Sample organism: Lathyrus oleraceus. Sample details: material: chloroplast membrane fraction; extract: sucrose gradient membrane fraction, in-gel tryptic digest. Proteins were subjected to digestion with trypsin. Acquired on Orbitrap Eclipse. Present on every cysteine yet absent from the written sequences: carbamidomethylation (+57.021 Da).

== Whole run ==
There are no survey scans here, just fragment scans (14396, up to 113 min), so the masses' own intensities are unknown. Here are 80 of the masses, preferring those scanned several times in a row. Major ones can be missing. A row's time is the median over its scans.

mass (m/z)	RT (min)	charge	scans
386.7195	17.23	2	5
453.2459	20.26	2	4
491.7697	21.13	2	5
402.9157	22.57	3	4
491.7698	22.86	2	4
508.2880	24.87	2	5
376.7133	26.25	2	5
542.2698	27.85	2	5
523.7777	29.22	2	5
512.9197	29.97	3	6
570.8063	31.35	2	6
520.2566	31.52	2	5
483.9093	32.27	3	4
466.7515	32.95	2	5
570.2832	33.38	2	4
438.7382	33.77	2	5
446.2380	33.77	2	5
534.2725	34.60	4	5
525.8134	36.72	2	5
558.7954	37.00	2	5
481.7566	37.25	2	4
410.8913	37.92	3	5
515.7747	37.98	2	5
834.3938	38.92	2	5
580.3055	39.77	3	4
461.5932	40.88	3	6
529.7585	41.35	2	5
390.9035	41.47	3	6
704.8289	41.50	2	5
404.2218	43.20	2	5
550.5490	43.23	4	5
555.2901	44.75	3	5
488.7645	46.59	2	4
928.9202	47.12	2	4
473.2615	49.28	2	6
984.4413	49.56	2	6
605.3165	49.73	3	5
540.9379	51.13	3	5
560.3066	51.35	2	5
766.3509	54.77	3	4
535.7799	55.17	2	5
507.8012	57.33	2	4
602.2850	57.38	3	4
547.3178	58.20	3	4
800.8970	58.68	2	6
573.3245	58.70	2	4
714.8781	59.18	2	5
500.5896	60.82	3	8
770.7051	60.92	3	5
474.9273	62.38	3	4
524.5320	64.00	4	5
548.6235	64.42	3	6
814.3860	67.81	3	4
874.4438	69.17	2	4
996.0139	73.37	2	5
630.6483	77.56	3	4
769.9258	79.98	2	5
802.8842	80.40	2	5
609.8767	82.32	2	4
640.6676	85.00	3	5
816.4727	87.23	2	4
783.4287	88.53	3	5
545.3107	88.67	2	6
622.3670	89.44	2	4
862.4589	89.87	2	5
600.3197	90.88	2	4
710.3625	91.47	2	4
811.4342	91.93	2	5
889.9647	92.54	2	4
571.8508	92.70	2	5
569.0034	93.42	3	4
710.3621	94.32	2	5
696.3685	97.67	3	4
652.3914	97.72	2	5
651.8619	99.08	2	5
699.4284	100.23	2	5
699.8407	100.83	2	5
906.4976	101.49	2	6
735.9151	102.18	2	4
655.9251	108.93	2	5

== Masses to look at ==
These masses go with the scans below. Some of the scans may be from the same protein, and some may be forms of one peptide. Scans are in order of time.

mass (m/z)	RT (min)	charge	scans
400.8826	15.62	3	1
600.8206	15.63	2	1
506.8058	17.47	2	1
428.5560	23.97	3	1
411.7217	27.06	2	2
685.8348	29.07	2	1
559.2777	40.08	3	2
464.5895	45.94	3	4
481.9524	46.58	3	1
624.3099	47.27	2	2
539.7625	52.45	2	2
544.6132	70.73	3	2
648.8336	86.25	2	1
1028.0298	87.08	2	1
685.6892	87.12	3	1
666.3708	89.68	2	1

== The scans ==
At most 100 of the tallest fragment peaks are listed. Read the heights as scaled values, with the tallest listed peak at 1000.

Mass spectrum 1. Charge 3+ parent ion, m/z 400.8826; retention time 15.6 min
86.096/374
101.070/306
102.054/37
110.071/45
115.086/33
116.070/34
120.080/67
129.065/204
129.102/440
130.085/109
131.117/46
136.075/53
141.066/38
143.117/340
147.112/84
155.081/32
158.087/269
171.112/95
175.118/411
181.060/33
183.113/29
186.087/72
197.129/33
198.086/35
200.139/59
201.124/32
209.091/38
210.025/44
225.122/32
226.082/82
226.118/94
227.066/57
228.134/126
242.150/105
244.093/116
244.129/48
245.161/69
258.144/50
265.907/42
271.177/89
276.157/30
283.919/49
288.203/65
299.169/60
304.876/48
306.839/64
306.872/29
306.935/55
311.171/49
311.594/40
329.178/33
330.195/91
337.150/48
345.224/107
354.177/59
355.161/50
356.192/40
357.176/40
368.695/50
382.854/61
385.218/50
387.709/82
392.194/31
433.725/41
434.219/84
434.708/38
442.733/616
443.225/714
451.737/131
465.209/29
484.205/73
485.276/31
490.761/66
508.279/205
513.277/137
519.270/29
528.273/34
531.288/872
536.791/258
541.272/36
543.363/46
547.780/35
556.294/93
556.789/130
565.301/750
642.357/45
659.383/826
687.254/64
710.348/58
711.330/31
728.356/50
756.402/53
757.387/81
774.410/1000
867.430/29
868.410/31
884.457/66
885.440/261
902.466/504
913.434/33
Fragment assignments: 175.118 = y1, 288.203 = y2, 345.224 = y3, 531.288 = y5, 659.383 = y6, 330.195 = y6++, 774.410 = y7, 387.709 = y7++, 902.466 = y8, 451.737 = y8++, 508.279 = y9++, 536.791 = y10++, 565.301 = y11++, 129.065 = b2, 186.087 = b3, 299.169 = b4, 913.434 = b10, 271.177 = y2-NH3, 385.218 = y4-NH3, 513.277 = y5-H2O, 642.357 = y6-NH3, 756.402 = y7-H2O, 757.387 = y7-NH3, 884.457 = y8-H2O, 885.440 = y8-NH3, 442.733 = y8-H2O++, 443.225 = y8-NH3++, 528.273 = y10-NH3++, 556.294 = y11-H2O++, 556.789 = y11-NH3++, 101.070 = a2, 143.117 = int(GL-CO), 171.112 = int(GL), 228.134 = int(GGL), 242.150 = int(LQ), 244.093 = int(QD), 244.129 = int(DK), 258.144 = int(KE), 356.192 = int(GGLQ), 357.176 = int(LQD), 86.096 = immonium L/I, 102.054 = immonium E
Ranking:
1) AGGLQDKEGGIR | 99%
From: NAD(P)-binding domain-containing protein (KIW84_034442, A0A9D4Y402)

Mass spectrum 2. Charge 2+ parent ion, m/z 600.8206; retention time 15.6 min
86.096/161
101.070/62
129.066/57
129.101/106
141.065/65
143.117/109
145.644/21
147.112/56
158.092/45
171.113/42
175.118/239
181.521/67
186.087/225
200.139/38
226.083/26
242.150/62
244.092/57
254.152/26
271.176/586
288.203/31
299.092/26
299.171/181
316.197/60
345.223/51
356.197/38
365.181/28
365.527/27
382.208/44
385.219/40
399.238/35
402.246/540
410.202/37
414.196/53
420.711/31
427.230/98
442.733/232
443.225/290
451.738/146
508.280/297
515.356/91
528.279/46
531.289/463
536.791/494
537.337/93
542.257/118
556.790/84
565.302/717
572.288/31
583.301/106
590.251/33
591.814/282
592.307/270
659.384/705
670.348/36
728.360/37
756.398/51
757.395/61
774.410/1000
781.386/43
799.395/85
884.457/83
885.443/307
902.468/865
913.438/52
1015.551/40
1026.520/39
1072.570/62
The same neutral mass as scan 1, in a different charge state and at about the same time. The peaks in common include scan 1's y5, y6, y7, y8, y8++, y9++, y10++ and y11++.
Fragment assignments: 175.118 = y1, 288.203 = y2, 345.223 = y3, 402.246 = y4, 531.289 = y5, 659.384 = y6, 774.410 = y7, 902.468 = y8, 451.738 = y8++, 1015.551 = y9, 508.280 = y9++, 1072.570 = y10, 536.791 = y10++, 565.302 = y11++, 129.066 = b2, 186.087 = b3, 299.171 = b4, 427.230 = b5, 542.257 = b6, 670.348 = b7, 799.395 = b8, 913.438 = b10, 1026.520 = b11, 271.176 = y2-NH3, 385.219 = y4-NH3, 756.398 = y7-H2O, 884.457 = y8-H2O, 885.443 = y8-NH3, 442.733 = y8-H2O++, 443.225 = y8-NH3++, 528.279 = y10-NH3++, 556.790 = y11-NH3++, 410.202 = b5-NH3, 781.386 = b8-H2O, 101.070 = a2, 158.092 = a3, 399.238 = a5, 591.814 = precursor-H2O++, 592.307 = precursor-NH3++, 143.117 = int(GL-CO), 171.113 = int(GL), 242.150 = int(LQ), 244.092 = int(QD), 414.196 = int(GLQD), 86.096 = immonium L/I
Ranking:
1) AGGLQDKEGGIR | 99%
From: NAD(P)-binding domain-containing protein (KIW84_034442, A0A9D4Y402)

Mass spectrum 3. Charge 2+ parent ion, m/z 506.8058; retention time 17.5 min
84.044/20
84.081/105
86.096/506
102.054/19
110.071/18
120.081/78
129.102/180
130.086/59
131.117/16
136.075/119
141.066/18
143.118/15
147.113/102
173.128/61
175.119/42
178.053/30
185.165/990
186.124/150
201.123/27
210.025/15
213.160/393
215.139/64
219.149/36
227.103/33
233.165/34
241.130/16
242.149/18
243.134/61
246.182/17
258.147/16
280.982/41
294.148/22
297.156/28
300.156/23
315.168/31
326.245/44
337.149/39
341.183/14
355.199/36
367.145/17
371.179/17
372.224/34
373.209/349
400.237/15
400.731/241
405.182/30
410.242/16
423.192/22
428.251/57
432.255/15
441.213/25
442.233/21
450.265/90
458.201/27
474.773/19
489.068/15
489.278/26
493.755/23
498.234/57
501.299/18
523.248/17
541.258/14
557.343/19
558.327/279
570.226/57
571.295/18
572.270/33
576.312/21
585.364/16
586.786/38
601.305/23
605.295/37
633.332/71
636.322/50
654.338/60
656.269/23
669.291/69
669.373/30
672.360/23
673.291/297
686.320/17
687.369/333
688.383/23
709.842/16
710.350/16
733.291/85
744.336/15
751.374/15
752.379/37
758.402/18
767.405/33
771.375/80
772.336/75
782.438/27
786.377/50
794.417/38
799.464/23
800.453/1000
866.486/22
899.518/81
Fragment assignments: 147.113 = y1, 373.209 = y3, 501.299 = y4, 558.327 = y5, 687.369 = y6, 800.453 = y7, 400.731 = y7++, 899.518 = y8, 450.265 = y8++, 213.160 = b2, 326.245 = b3, 129.102 = y1-H2O, 130.086 = y1-NH3, 258.147 = y2-H2O, 355.199 = y3-H2O, 782.438 = y7-H2O, 185.165 = a2, 186.124 = int(GK), 215.139 = int(LE-CO), 227.103 = int(PQ[+0.9840]), 243.134 = int(LE), 297.156 = int(EGK-H2O), 300.156 = int(LEG), 315.168 = int(EGK), 428.251 = int(LEGK), 84.044 = immonium E-H2O, 84.081 = immonium K-NH3, 86.096 = immonium L/I, 102.054 = immonium E
Ranking:
1) LVLEGKPQ[+0.9840]K | 98%
From: Protein FATTY ACID EXPORT 3, chloroplastic (KIW84_033921, A0A9D4XY60)

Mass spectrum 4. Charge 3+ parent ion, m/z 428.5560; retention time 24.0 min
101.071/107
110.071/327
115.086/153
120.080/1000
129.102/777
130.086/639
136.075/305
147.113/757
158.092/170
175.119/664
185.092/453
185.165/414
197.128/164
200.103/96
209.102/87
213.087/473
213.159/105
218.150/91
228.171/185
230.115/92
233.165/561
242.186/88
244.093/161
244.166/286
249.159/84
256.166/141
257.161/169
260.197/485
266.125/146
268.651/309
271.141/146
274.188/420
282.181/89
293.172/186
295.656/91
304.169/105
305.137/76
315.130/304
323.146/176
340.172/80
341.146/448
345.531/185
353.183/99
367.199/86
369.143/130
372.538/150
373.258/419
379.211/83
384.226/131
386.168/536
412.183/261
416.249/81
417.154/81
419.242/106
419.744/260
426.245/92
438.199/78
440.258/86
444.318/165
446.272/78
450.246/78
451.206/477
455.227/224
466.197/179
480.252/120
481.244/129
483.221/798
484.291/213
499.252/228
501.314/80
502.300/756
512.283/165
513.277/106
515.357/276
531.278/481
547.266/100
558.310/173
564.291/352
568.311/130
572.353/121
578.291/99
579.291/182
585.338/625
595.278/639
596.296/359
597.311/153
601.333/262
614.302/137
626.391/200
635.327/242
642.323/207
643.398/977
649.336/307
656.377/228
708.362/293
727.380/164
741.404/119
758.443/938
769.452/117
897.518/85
Fragment assignments: 175.119 = y1, 274.188 = y2, 373.258 = y3, 502.300 = y4, 649.336 = y5, 323.146 = b3, 451.206 = b4, 564.291 = b5, 635.327 = b6, 257.161 = y2-NH3, 484.291 = y4-H2O, 585.338 = y5-CH4SO, 656.377 = y6-CH4SO, 897.518 = y8-CH4SO, 305.137 = b3-H2O, 547.266 = b5-NH3, 158.092 = a2, 101.071 = immonium Q, 110.071 = immonium H
Ranking:
1) NAHQLAM[+15.9949]EVVR | 99%
From: Sulfite reductase [ferredoxin], chloroplastic (SIR, Q75NZ0)

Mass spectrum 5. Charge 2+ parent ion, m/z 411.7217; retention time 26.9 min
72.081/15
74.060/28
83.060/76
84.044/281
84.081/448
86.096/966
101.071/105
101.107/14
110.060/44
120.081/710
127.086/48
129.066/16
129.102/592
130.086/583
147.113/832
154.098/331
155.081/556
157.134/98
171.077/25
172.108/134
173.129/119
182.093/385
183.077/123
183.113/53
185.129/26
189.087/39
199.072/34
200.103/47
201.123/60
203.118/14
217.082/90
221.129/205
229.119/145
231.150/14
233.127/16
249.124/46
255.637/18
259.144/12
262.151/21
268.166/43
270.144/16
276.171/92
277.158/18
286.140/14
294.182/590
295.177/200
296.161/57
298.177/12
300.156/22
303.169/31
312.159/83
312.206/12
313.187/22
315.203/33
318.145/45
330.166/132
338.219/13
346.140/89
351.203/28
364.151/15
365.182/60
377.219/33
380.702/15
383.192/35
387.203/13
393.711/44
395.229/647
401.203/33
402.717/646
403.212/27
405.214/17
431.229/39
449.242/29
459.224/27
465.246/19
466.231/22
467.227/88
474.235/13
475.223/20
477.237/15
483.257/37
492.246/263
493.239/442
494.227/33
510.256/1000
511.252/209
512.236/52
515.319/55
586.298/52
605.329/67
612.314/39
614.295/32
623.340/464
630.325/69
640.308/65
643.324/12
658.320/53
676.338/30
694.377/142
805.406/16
Fragment assignments: 147.113 = y1, 294.182 = y2, 395.229 = y3, 510.256 = y4, 623.340 = y5, 694.377 = y6, 200.103 = b2, 313.187 = b3, 129.102 = y1-H2O, 130.086 = y1-NH3, 276.171 = y2-H2O, 277.158 = y2-NH3, 377.219 = y3-H2O, 492.246 = y4-H2O, 605.329 = y5-H2O, 303.169 = y5-H2O++, 182.093 = b2-H2O, 183.077 = b2-NH3, 295.177 = b3-H2O, 296.161 = b3-NH3, 511.252 = b5-H2O, 512.236 = b5-NH3, 658.320 = b6-H2O, 101.071 = a1, 172.108 = a2, 402.717 = precursor-H2O++, 403.212 = precursor-NH3++, 157.134 = int(AL-CO), 185.129 = int(AL), 189.087 = int(DT-CO), 199.072 = int(DT-H2O), 201.123 = int(LD-CO), 217.082 = int(DT), 221.129 = int(TF-CO), 229.119 = int(LD), 249.124 = int(TF), 300.156 = int(ALD), 330.166 = int(LDT), 346.140 = int(DTF-H2O), 364.151 = int(DTF), 401.203 = int(ALDT), 477.237 = int(LDTF), 74.060 = immonium T, 84.044 = immonium Q-NH3, 84.081 = immonium K-NH3, 86.096 = immonium L/I, 101.107 = immonium K, 120.081 = immonium F
Ranking:
1) QALDTFK | 99%
From: Protein FATTY ACID EXPORT 3, chloroplastic (KIW84_033921, A0A9D4XY60)

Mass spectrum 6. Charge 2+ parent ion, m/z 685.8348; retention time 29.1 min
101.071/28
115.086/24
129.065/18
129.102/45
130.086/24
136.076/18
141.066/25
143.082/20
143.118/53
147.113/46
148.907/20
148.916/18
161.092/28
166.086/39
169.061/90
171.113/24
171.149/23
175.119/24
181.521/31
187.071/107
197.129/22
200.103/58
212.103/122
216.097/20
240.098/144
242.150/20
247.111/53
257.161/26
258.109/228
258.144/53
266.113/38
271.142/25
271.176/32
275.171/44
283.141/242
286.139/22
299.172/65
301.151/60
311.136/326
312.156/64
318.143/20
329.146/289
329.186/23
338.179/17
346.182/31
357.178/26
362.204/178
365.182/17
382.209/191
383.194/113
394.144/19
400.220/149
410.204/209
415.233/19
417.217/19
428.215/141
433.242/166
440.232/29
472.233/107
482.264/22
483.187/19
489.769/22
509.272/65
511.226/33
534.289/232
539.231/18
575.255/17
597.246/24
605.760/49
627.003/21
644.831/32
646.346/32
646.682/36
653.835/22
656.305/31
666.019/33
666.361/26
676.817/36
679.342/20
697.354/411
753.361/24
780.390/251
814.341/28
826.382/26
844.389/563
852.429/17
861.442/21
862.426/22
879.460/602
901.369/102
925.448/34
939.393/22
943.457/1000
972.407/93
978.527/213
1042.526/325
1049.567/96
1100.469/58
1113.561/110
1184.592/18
Fragment assignments: 147.113 = y1, 275.171 = y2, 362.204 = y3, 433.242 = y4, 534.289 = y5, 697.354 = y6, 844.389 = y7, 943.457 = y8, 472.233 = y8++, 1042.526 = y9, 1113.561 = y10, 1184.592 = y11, 187.071 = b2, 258.109 = b3, 329.146 = b4, 428.215 = b5, 129.102 = y1-H2O, 130.086 = y1-NH3, 257.161 = y2-H2O, 258.144 = y2-NH3, 415.233 = y4-H2O, 679.342 = y6-H2O, 780.390 = y7-CH4SO, 826.382 = y7-H2O, 879.460 = y8-CH4SO, 925.448 = y8-H2O, 440.232 = y8-CH4SO++, 978.527 = y9-CH4SO, 1049.567 = y10-CH4SO, 169.061 = b2-H2O, 240.098 = b3-H2O, 311.136 = b4-H2O, 410.204 = b5-H2O, 509.272 = b6-H2O, 656.305 = b7-H2O, 301.151 = a4, 400.220 = a5, 653.835 = precursor-CH4SO++, 115.086 = int(AA-CO), 129.065 = int(GA), 143.082 = int(AA), 143.118 = int(AV-CO), 171.113 = int(AV), 200.103 = int(GAA), 216.097 = int(SQ), 242.150 = int(AAV), 247.111 = int(VM[+15.9949]), 299.172 = int(GAAV), 346.182 = int(VVM[+15.9949]), 417.217 = int(AVVM[+15.9949]), 511.226 = int(VM[+15.9949]YT), 101.071 = immonium Q, 136.076 = immonium Y
Ranking:
1) EGAAVVM[+15.9949]YTASQK | 99%
From: DEAD-box ATP-dependent RNA helicase 3 (KIW84_064259, A0A9D4WDV2)

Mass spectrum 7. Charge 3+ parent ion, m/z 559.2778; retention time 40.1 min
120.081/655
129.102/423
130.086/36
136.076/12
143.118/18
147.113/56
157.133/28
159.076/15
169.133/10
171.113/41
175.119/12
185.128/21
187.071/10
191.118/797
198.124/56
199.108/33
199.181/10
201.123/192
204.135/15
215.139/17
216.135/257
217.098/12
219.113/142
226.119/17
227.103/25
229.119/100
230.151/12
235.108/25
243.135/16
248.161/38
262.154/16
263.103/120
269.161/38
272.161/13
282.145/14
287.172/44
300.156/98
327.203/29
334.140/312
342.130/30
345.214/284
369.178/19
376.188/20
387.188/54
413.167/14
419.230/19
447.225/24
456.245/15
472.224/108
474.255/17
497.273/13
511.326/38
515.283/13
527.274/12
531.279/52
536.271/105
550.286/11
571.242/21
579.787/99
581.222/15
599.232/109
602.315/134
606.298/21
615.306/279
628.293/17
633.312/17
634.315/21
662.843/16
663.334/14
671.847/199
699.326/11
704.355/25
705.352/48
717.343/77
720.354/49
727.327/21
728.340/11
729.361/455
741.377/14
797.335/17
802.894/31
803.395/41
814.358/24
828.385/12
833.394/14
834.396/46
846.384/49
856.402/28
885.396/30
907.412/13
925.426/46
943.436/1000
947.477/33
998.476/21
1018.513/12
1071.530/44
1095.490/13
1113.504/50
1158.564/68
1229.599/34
Fragment assignments: 147.113 = y1, 248.161 = y2, 345.214 = y3, 474.255 = y4, 531.279 = y5, 602.315 = y6, 717.343 = y7, 846.384 = y8, 943.436 = y9, 472.224 = y9++, 1071.530 = y10, 536.271 = y10++, 1158.564 = y11, 579.787 = y11++, 1229.599 = y12, 615.306 = y12++, 671.847 = y13++, 729.361 = y14++, 802.894 = y15++, 219.113 = b2, 334.140 = b3, 447.225 = b4, 129.102 = y1-H2O, 130.086 = y1-NH3, 230.151 = y2-H2O, 327.203 = y3-H2O, 456.245 = y4-H2O, 229.119 = y4-NH3++, 699.326 = y7-H2O, 925.426 = y9-H2O, 606.298 = y12-H2O++, 662.843 = y13-H2O++, 663.334 = y13-NH3++, 720.354 = y14-H2O++, 191.118 = a2, 419.230 = a4, 157.133 = int(LA-CO), 159.076 = int(AS), 171.113 = int(PT-CO), 185.128 = int(LA), 187.071 = int(DA), 198.124 = int(SK-H2O), 199.108 = int(PT), 216.135 = int(SK), 227.103 = int(PE), 235.108 = int(FD-CO), 263.103 = int(FD), 269.161 = int(ASK-H2O), 272.161 = int(LAS), 287.172 = int(ASK), 300.156 = int(DLA), 342.130 = int(PED), 376.188 = int(FDL), 387.188 = int(DLAS), 413.167 = int(PEDA), 599.232 = int(PEDAGE), 120.081 = immonium F, 803.395 = y15++ iso1
Ranking:
1) AFDLASKPEDAGEPTK | 99%
From: a variant or close relative of NAD(P)-binding domain-containing protein (KIW84_034442, A0A9D4Y402)

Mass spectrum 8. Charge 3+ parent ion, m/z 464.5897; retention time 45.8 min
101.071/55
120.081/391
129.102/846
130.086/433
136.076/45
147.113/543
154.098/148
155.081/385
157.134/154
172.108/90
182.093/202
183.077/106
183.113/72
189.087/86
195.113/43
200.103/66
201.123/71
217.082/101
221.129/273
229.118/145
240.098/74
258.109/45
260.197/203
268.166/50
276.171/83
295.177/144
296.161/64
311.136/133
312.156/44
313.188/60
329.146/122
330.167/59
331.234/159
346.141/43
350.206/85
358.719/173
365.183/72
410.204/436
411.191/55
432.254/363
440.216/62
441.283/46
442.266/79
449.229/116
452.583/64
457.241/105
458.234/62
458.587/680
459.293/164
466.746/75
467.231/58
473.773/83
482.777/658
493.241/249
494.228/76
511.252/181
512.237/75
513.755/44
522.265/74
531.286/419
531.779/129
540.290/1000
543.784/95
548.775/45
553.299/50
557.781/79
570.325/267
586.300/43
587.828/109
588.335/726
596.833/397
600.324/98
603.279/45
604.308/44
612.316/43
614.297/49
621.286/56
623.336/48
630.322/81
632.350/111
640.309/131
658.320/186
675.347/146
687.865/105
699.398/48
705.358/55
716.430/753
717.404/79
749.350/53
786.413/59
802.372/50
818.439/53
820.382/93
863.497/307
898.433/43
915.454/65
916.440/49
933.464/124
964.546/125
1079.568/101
Against scan 5, the neutral mass is about 569.32 Da heavier. Shared peaks include scan 5's b2, b3 and y1. Shifted by that mass: that scan's y2 to 863.497 (y7 here), y3 to 964.546 (y8 here), y4 to 1079.568 (y9 here).
Fragment assignments: 147.113 = y1, 260.197 = y2, 331.234 = y3, 459.293 = y4, 588.335 = y5, 716.430 = y6, 358.719 = y6++, 863.497 = y7, 432.254 = y7++, 964.546 = y8, 482.777 = y8++, 1079.568 = y9, 540.290 = y9++, 596.833 = y10++, 632.350 = y11++, 200.103 = b2, 313.188 = b3, 933.464 = b8, 129.102 = y1-H2O, 130.086 = y1-NH3, 441.283 = y4-H2O, 442.266 = y4-NH3, 570.325 = y5-H2O, 699.398 = y6-NH3, 350.206 = y6-NH3++, 473.773 = y8-H2O++, 531.286 = y9-H2O++, 531.779 = y9-NH3++, 587.828 = y10-H2O++, 182.093 = b2-H2O, 183.077 = b2-NH3, 295.177 = b3-H2O, 296.161 = b3-NH3, 410.204 = b4-H2O, 411.191 = b4-NH3, 511.252 = b5-H2O, 512.237 = b5-NH3, 658.320 = b6-H2O, 786.413 = b7-H2O, 915.454 = b8-H2O, 916.440 = b8-NH3, 458.234 = b8-H2O++, 522.265 = b9-H2O++, 557.781 = b10-H2O++, 101.071 = a1, 172.108 = a2, 458.587 = precursor-H2O+++, 189.087 = int(DT-CO), 201.123 = int(LD-CO), 217.082 = int(DT), 229.118 = int(LD), 240.098 = int(EQ-H2O), 258.109 = int(EQ), 276.171 = int(FK), 311.136 = int(EQA-H2O), 312.156 = int(LDT-H2O), 329.146 = int(EQA), 330.167 = int(LDT), 457.241 = int(KEQA), 120.081 = immonium F
Ranking:
1) QALDTFKEQALK | 99%
From: Protein FATTY ACID EXPORT 3, chloroplastic (KIW84_033921, A0A9D4XY60)

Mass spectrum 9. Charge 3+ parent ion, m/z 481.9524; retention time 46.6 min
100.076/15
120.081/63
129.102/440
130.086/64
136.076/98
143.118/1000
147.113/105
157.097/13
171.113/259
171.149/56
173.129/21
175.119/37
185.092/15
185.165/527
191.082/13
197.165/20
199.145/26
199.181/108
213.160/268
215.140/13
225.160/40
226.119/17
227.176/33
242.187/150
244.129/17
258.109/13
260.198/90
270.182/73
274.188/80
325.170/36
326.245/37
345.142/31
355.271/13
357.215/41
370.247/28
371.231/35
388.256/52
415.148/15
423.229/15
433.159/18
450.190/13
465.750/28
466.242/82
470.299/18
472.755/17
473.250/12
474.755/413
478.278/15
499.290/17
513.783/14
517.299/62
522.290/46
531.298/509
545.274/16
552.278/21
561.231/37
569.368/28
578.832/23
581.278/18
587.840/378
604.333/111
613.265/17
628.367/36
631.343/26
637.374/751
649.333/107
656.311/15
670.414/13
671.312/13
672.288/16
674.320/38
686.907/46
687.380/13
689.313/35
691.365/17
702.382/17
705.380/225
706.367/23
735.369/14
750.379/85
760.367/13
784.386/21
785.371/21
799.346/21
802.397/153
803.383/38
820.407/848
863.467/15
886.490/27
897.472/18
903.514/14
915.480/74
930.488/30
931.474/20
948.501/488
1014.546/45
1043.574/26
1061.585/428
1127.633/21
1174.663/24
Fragment assignments: 147.113 = y1, 260.198 = y2, 388.256 = y3, 517.299 = y4, 604.333 = y5, 705.380 = y6, 820.407 = y7, 948.501 = y8, 474.755 = y8++, 1061.585 = y9, 531.298 = y9++, 1174.663 = y10, 587.840 = y10++, 637.374 = y11++, 686.907 = y12++, 171.113 = b2, 270.182 = b3, 129.102 = y1-H2O, 130.086 = y1-NH3, 370.247 = y3-H2O, 371.231 = y3-NH3, 499.290 = y4-H2O, 802.397 = y7-H2O, 803.383 = y7-NH3, 930.488 = y8-H2O, 931.474 = y8-NH3, 465.750 = y8-H2O++, 466.242 = y8-NH3++, 1043.574 = y9-H2O, 522.290 = y9-H2O++, 578.832 = y10-H2O++, 628.367 = y11-H2O++, 143.118 = a2, 242.187 = a3, 171.149 = int(VV-CO), 185.165 = int(VI-CO), 199.145 = int(VV), 199.181 = int(IL-CO), 213.160 = int(VI), 227.176 = int(IL), 244.129 = int(KD), 258.109 = int(EQ), 326.245 = int(VIL), 345.142 = int(SEQ), 355.271 = int(ILK), 357.215 = int(LKD), 433.159 = int(DTSE), 470.299 = int(ILKD)
Ranking:
1) AVVILKDTSEQLK | 99%
From: Protein FATTY ACID EXPORT 3, chloroplastic (KIW84_033921, A0A9D4XY60)

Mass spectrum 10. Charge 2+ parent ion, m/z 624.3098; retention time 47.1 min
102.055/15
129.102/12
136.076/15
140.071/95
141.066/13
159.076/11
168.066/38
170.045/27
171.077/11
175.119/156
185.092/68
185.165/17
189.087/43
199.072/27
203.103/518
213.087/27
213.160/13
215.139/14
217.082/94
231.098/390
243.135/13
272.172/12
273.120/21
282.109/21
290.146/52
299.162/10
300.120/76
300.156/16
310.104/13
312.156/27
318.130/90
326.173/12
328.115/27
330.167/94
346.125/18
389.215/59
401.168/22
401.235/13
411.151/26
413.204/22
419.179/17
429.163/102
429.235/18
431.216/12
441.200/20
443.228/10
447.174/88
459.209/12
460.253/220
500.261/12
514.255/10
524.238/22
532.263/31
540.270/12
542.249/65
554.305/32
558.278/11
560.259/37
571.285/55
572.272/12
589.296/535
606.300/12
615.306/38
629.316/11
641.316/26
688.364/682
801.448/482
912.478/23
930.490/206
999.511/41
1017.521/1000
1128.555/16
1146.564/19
Fragment assignments: 175.119 = y1, 290.146 = y2, 389.215 = y3, 460.253 = y4, 589.296 = y5, 688.364 = y6, 801.448 = y7, 930.490 = y8, 1017.521 = y9, 1146.564 = y10, 231.098 = b2, 318.130 = b3, 447.174 = b4, 560.259 = b5, 273.120 = y2-NH3, 443.228 = y4-NH3, 571.285 = y5-H2O, 572.272 = y5-NH3, 912.478 = y8-H2O, 999.511 = y9-H2O, 500.261 = y9-H2O++, 1128.555 = y10-H2O, 213.087 = b2-H2O, 300.120 = b3-H2O, 429.163 = b4-H2O, 542.249 = b5-H2O, 641.316 = b6-H2O, 203.103 = a2, 419.179 = a4, 532.263 = a5, 615.306 = precursor-H2O++, 185.165 = int(LV-CO), 189.087 = int(ES-CO), 199.072 = int(ES-H2O), 213.160 = int(LV), 215.139 = int(EL-CO), 217.082 = int(ES), 243.135 = int(EL), 300.156 = int(VEA), 312.156 = int(SEL-H2O), 328.115 = int(ESE-H2O), 330.167 = int(SEL), 346.125 = int(ESE), 429.235 = int(SELV), 459.209 = int(ESEL), 102.055 = immonium E
Ranking:
1) TESELVEAVDR | 99%
From: Protoporphyrinogen oxidase (KIW84_064321, A0A9D5A5Z7)

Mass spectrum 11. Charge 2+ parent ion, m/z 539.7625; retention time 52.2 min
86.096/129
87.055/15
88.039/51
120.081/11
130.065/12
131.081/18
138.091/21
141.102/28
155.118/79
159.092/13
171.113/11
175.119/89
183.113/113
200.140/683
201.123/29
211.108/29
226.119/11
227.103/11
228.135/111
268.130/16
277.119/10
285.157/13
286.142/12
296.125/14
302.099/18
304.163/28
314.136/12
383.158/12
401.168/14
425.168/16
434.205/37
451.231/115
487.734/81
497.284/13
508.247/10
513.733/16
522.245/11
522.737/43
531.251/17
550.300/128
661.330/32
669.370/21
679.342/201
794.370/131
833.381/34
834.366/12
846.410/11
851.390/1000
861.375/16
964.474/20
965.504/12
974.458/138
Fragment assignments: 175.119 = y1, 304.163 = y2, 451.231 = y3, 550.300 = y4, 679.342 = y5, 794.370 = y6, 851.390 = y7, 964.474 = y8, 228.135 = b2, 285.157 = b3, 434.205 = y3-NH3, 661.330 = y5-H2O, 833.381 = y7-H2O, 834.366 = y7-NH3, 211.108 = b2-NH3, 268.130 = b3-NH3, 383.158 = b4-NH3, 87.055 = a1, 200.140 = a2, 531.251 = precursor-NH3++, 171.113 = int(LG), 277.119 = int(FE), 286.142 = int(LGD), 302.099 = int(GDE), 401.168 = int(GDEV), 86.096 = immonium L/I, 88.039 = immonium D, 120.081 = immonium F
Ranking:
1) NLGDEVFER | 99%
From: Protoporphyrinogen oxidase (KIW84_064321, A0A9D5A5Z7)

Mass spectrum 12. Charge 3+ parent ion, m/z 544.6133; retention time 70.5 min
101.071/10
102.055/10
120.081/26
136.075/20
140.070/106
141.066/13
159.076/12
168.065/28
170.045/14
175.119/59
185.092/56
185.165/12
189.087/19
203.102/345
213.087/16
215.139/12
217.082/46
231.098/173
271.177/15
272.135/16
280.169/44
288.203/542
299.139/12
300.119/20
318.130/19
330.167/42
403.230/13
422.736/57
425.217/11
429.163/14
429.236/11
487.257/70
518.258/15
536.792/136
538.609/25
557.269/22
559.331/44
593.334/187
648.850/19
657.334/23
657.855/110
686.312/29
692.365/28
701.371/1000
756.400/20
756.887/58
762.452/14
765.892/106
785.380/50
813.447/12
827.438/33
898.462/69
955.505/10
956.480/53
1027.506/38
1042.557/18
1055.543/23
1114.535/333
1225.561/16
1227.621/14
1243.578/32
Compared with scan 10, the neutral mass is about 384.21 Da heavier. The peaks in common include scan 10's b2, b3 and y1.
Fragment assignments: 175.119 = y1, 288.203 = y2, 403.230 = y3, 559.331 = y4, 280.169 = y4++, 422.736 = y7++, 487.257 = y8++, 536.792 = y9++, 593.334 = y10++, 657.855 = y11++, 701.371 = y12++, 765.892 = y13++, 231.098 = b2, 318.130 = b3, 271.177 = y2-NH3, 657.334 = y5-NH3, 756.400 = y6-NH3, 827.438 = y7-NH3, 955.505 = y8-H2O, 956.480 = y8-NH3, 1055.543 = y9-NH3, 648.850 = y11-H2O++, 692.365 = y12-H2O++, 756.887 = y13-H2O++, 213.087 = b2-H2O, 300.119 = b3-H2O, 429.163 = b4-H2O, 203.102 = a2, 538.609 = precursor-H2O+++, 189.087 = int(ES-CO), 217.082 = int(ES), 272.135 = int(DR), 330.167 = int(SEL), 429.236 = int(SELV), 102.055 = immonium E
Ranking:
1) TESELVEAVDRDLR | 99%
From: Protoporphyrinogen oxidase (KIW84_064321, A0A9D5A5Z7)

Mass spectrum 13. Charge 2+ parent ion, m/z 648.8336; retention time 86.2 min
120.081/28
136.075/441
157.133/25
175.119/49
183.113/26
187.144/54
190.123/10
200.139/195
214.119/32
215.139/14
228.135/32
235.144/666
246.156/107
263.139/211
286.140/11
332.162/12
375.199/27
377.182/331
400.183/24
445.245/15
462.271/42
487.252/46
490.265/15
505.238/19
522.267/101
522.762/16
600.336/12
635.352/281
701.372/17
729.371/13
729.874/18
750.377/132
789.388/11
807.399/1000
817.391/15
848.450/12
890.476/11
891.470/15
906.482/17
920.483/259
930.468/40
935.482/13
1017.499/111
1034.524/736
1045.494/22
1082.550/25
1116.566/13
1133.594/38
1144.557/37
Fragment assignments: 175.119 = y1, 246.156 = y2, 375.199 = y3, 522.267 = y4, 635.352 = y5, 750.377 = y6, 807.399 = y7, 920.483 = y8, 1034.524 = y9, 1133.594 = y10, 263.139 = b2, 377.182 = b3, 490.265 = b4, 505.238 = y4-NH3, 789.388 = y7-H2O, 1017.499 = y9-NH3, 1116.566 = y10-NH3, 235.144 = a2, 462.271 = a4, 200.139 = int(NI-CO), 214.119 = int(VN), 228.135 = int(NI), 286.140 = int(IGD), 400.183 = int(NIGD), 120.081 = immonium F, 136.075 = immonium Y
Ranking:
1) YVNIGDIFEAR | 99%
From: S1 motif domain-containing protein (KIW84_052914, A0A9D4WRB1)
Likely co-fragmented peptide: TIFSFTLPDQK/2 at m/z 648.85, with 215.139 = b2, 487.252 = y4, 600.336 = y5, 848.450 = y7, 935.482 = y8, 1082.550 = y9

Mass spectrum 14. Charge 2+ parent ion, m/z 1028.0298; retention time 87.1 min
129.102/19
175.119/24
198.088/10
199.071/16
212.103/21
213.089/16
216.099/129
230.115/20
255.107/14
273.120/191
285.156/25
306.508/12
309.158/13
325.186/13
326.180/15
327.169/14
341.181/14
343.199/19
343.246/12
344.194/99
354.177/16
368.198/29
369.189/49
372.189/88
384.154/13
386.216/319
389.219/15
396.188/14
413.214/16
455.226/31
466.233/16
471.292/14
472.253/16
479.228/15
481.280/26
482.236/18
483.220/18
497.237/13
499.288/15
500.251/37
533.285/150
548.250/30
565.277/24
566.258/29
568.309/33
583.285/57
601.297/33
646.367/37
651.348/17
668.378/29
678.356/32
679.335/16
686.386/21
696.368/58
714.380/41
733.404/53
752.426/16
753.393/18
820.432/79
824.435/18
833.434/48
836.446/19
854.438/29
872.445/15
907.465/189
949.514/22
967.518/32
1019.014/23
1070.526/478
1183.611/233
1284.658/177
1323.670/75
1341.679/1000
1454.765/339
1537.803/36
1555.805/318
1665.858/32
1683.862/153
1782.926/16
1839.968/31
Fragment assignments: 175.119 = y1, 386.216 = y3, 533.285 = y4, 646.367 = y5, 733.404 = y6, 820.432 = y7, 907.465 = y8, 1070.526 = y9, 1183.611 = y10, 1284.658 = y11, 1341.679 = y12, 1454.765 = y13, 1555.805 = y14, 1683.862 = y15, 1782.926 = y16, 1839.968 = y17, 216.099 = b2, 273.120 = b3, 372.189 = b4, 500.251 = b5, 601.297 = b6, 714.380 = b7, 872.445 = b9, 369.189 = y3-NH3, 1323.670 = y12-H2O, 1537.803 = y14-H2O, 1665.858 = y15-H2O, 833.434 = y15-H2O++, 198.088 = b2-H2O, 199.071 = b2-NH3, 255.107 = b3-H2O, 354.177 = b4-H2O, 482.236 = b5-H2O, 483.220 = b5-NH3, 583.285 = b6-H2O, 696.368 = b7-H2O, 753.393 = b8-H2O, 854.438 = b9-H2O, 967.518 = b10-H2O, 344.194 = a4, 472.253 = a5, 686.386 = a7, 1019.014 = precursor-H2O++, 212.103 = int(PN), 230.115 = int(QT), 285.156 = int(QGV), 325.186 = int(QTL-H2O), 343.199 = int(QTL), 413.214 = int(QGVQ)
Ranking:
1) SQGVQTLGTIYSSSLFPNR | 99%
From: Protoporphyrinogen oxidase (KIW84_064321, A0A9D5A5Z7)

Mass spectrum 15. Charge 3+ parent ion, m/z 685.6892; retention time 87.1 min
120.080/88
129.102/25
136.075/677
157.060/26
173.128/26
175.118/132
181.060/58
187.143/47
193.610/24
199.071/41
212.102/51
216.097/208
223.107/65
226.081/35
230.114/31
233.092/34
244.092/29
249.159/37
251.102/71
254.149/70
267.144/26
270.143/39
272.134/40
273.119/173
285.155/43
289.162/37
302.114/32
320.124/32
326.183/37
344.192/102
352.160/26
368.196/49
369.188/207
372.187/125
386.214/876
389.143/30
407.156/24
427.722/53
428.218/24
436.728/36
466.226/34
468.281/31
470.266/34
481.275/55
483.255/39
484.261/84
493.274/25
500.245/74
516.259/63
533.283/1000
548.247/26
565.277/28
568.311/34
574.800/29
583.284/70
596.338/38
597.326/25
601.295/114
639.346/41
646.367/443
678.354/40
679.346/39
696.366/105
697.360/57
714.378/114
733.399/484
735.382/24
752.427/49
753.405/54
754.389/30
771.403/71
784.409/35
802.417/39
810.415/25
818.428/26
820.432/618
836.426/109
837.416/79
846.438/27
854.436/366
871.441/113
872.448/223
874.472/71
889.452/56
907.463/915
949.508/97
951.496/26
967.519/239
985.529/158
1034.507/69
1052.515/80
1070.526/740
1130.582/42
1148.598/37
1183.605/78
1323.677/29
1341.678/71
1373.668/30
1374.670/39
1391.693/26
Same neutral mass as scan 14, in a different charge state and at about the same time. The peaks in common include scan 14's y4, y5, y6, y7, y8, y9, y10 and y12.
Fragment assignments: 175.118 = y1, 289.162 = y2, 386.214 = y3, 193.610 = y3++, 533.283 = y4, 267.144 = y4++, 646.367 = y5, 733.399 = y6, 820.432 = y7, 907.463 = y8, 1070.526 = y9, 1183.605 = y10, 1341.678 = y12, 216.097 = b2, 273.119 = b3, 372.187 = b4, 500.245 = b5, 601.295 = b6, 714.378 = b7, 771.403 = b8, 872.448 = b9, 985.529 = b10, 1148.598 = b11, 272.134 = y2-NH3, 369.188 = y3-NH3, 516.259 = y4-NH3, 802.417 = y7-H2O, 889.452 = y8-H2O, 1052.515 = y9-H2O, 1323.677 = y12-H2O, 199.071 = b2-NH3, 583.284 = b6-H2O, 696.366 = b7-H2O, 854.436 = b9-H2O, 967.519 = b10-H2O, 1130.582 = b11-H2O, 344.192 = a4, 212.102 = int(PN), 223.107 = int(YS-CO), 230.114 = int(QT), 233.092 = int(YS-H2O), 251.102 = int(YS), 285.155 = int(QGV), 120.080 = immonium F, 136.075 = immonium Y
Ranking:
1) SQGVQTLGTIYSSSLFPNR | 99%
From: Protoporphyrinogen oxidase (KIW84_064321, A0A9D5A5Z7)

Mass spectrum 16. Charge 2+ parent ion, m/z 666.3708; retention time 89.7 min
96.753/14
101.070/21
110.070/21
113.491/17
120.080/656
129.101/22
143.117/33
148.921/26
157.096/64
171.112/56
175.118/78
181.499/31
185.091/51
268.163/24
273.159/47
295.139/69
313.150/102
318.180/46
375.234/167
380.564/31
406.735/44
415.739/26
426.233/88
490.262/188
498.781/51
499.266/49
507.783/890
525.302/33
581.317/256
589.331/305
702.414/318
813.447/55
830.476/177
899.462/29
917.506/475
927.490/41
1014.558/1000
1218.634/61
Fragment assignments: 175.118 = y1, 375.234 = y3, 490.262 = y4, 589.331 = y5, 702.414 = y6, 830.476 = y7, 415.739 = y7++, 917.506 = y8, 1014.558 = y9, 507.783 = y9++, 581.317 = y10++, 1218.634 = y11, 171.112 = b2, 318.180 = b3, 813.447 = y7-NH3, 406.735 = y7-H2O++, 498.781 = y9-H2O++, 499.266 = y9-NH3++, 143.117 = a2, 157.096 = int(PS-CO), 185.091 = int(PS), 295.139 = int(PSQ-H2O), 313.150 = int(PSQ), 426.233 = int(PSQL), 525.302 = int(PSQLV), 101.070 = immonium Q, 120.080 = immonium F
Ranking:
1) LGFPSQLVDSLR | 99%
From: DEAD-box ATP-dependent RNA helicase 3 (KIW84_064259, A0A9D4WDV2)

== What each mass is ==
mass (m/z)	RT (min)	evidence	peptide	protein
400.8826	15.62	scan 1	AGGLQDKEGGIR	NAD(P)-binding domain-containing protein (A0A9D4Y402)
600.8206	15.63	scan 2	AGGLQDKEGGIR	NAD(P)-binding domain-containing protein (A0A9D4Y402)
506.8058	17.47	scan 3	LVLEGKPQ[+0.9840]K	Protein FATTY ACID EXPORT 3, chloroplastic (A0A9D4XY60)
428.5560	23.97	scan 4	NAHQLAM[+15.9949]EVVR	SIR
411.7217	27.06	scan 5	QALDTFK	Protein FATTY ACID EXPORT 3, chloroplastic (A0A9D4XY60)
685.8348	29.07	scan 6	EGAAVVM[+15.9949]YTASQK	DEAD-box ATP-dependent RNA helicase 3 (A0A9D4WDV2)
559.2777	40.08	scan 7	AFDLASKPEDAGEPTK	a variant or close relative of NAD(P)-binding domain-containing protein (A0A9D4Y402)
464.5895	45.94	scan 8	QALDTFKEQALK	Protein FATTY ACID EXPORT 3, chloroplastic (A0A9D4XY60)
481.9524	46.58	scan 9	AVVILKDTSEQLK	Protein FATTY ACID EXPORT 3, chloroplastic (A0A9D4XY60)
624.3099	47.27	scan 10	TESELVEAVDR	Protoporphyrinogen oxidase (A0A9D5A5Z7)
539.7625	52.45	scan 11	NLGDEVFER	Protoporphyrinogen oxidase (A0A9D5A5Z7)
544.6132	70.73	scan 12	TESELVEAVDRDLR	Protoporphyrinogen oxidase (A0A9D5A5Z7)
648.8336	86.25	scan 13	YVNIGDIFEAR	S1 motif domain-containing protein (A0A9D4WRB1)
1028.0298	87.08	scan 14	SQGVQTLGTIYSSSLFPNR	Protoporphyrinogen oxidase (A0A9D5A5Z7)
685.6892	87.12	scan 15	SQGVQTLGTIYSSSLFPNR	Protoporphyrinogen oxidase (A0A9D5A5Z7)
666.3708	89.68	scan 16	LGFPSQLVDSLR	DEAD-box ATP-dependent RNA helicase 3 (A0A9D4WDV2)

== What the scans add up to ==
- Scans 1, 2 and 7: 2 peptides of NAD(P)-binding domain-containing protein (KIW84_034442, A0A9D4Y402) or of its close relatives.
- Scans 3, 5, 8 and 9: 4 peptides of Protein FATTY ACID EXPORT 3, chloroplastic (KIW84_033921, A0A9D4XY60). These scans cover residues 93-104, 120-132 and 289-297 of its 307 residues.
- Scans 6 and 16: 2 peptides of DEAD-box ATP-dependent RNA helicase 3 (KIW84_064259, A0A9D4WDV2). These scans cover residues 99-110 and 437-449 of its 625 residues.
- Scans 10, 11, 12, 14 and 15: 4 peptides of Protoporphyrinogen oxidase (KIW84_064321, A0A9D5A5Z7). These scans cover residues 209-217, 405-423 and 447-460 of its 550 residues.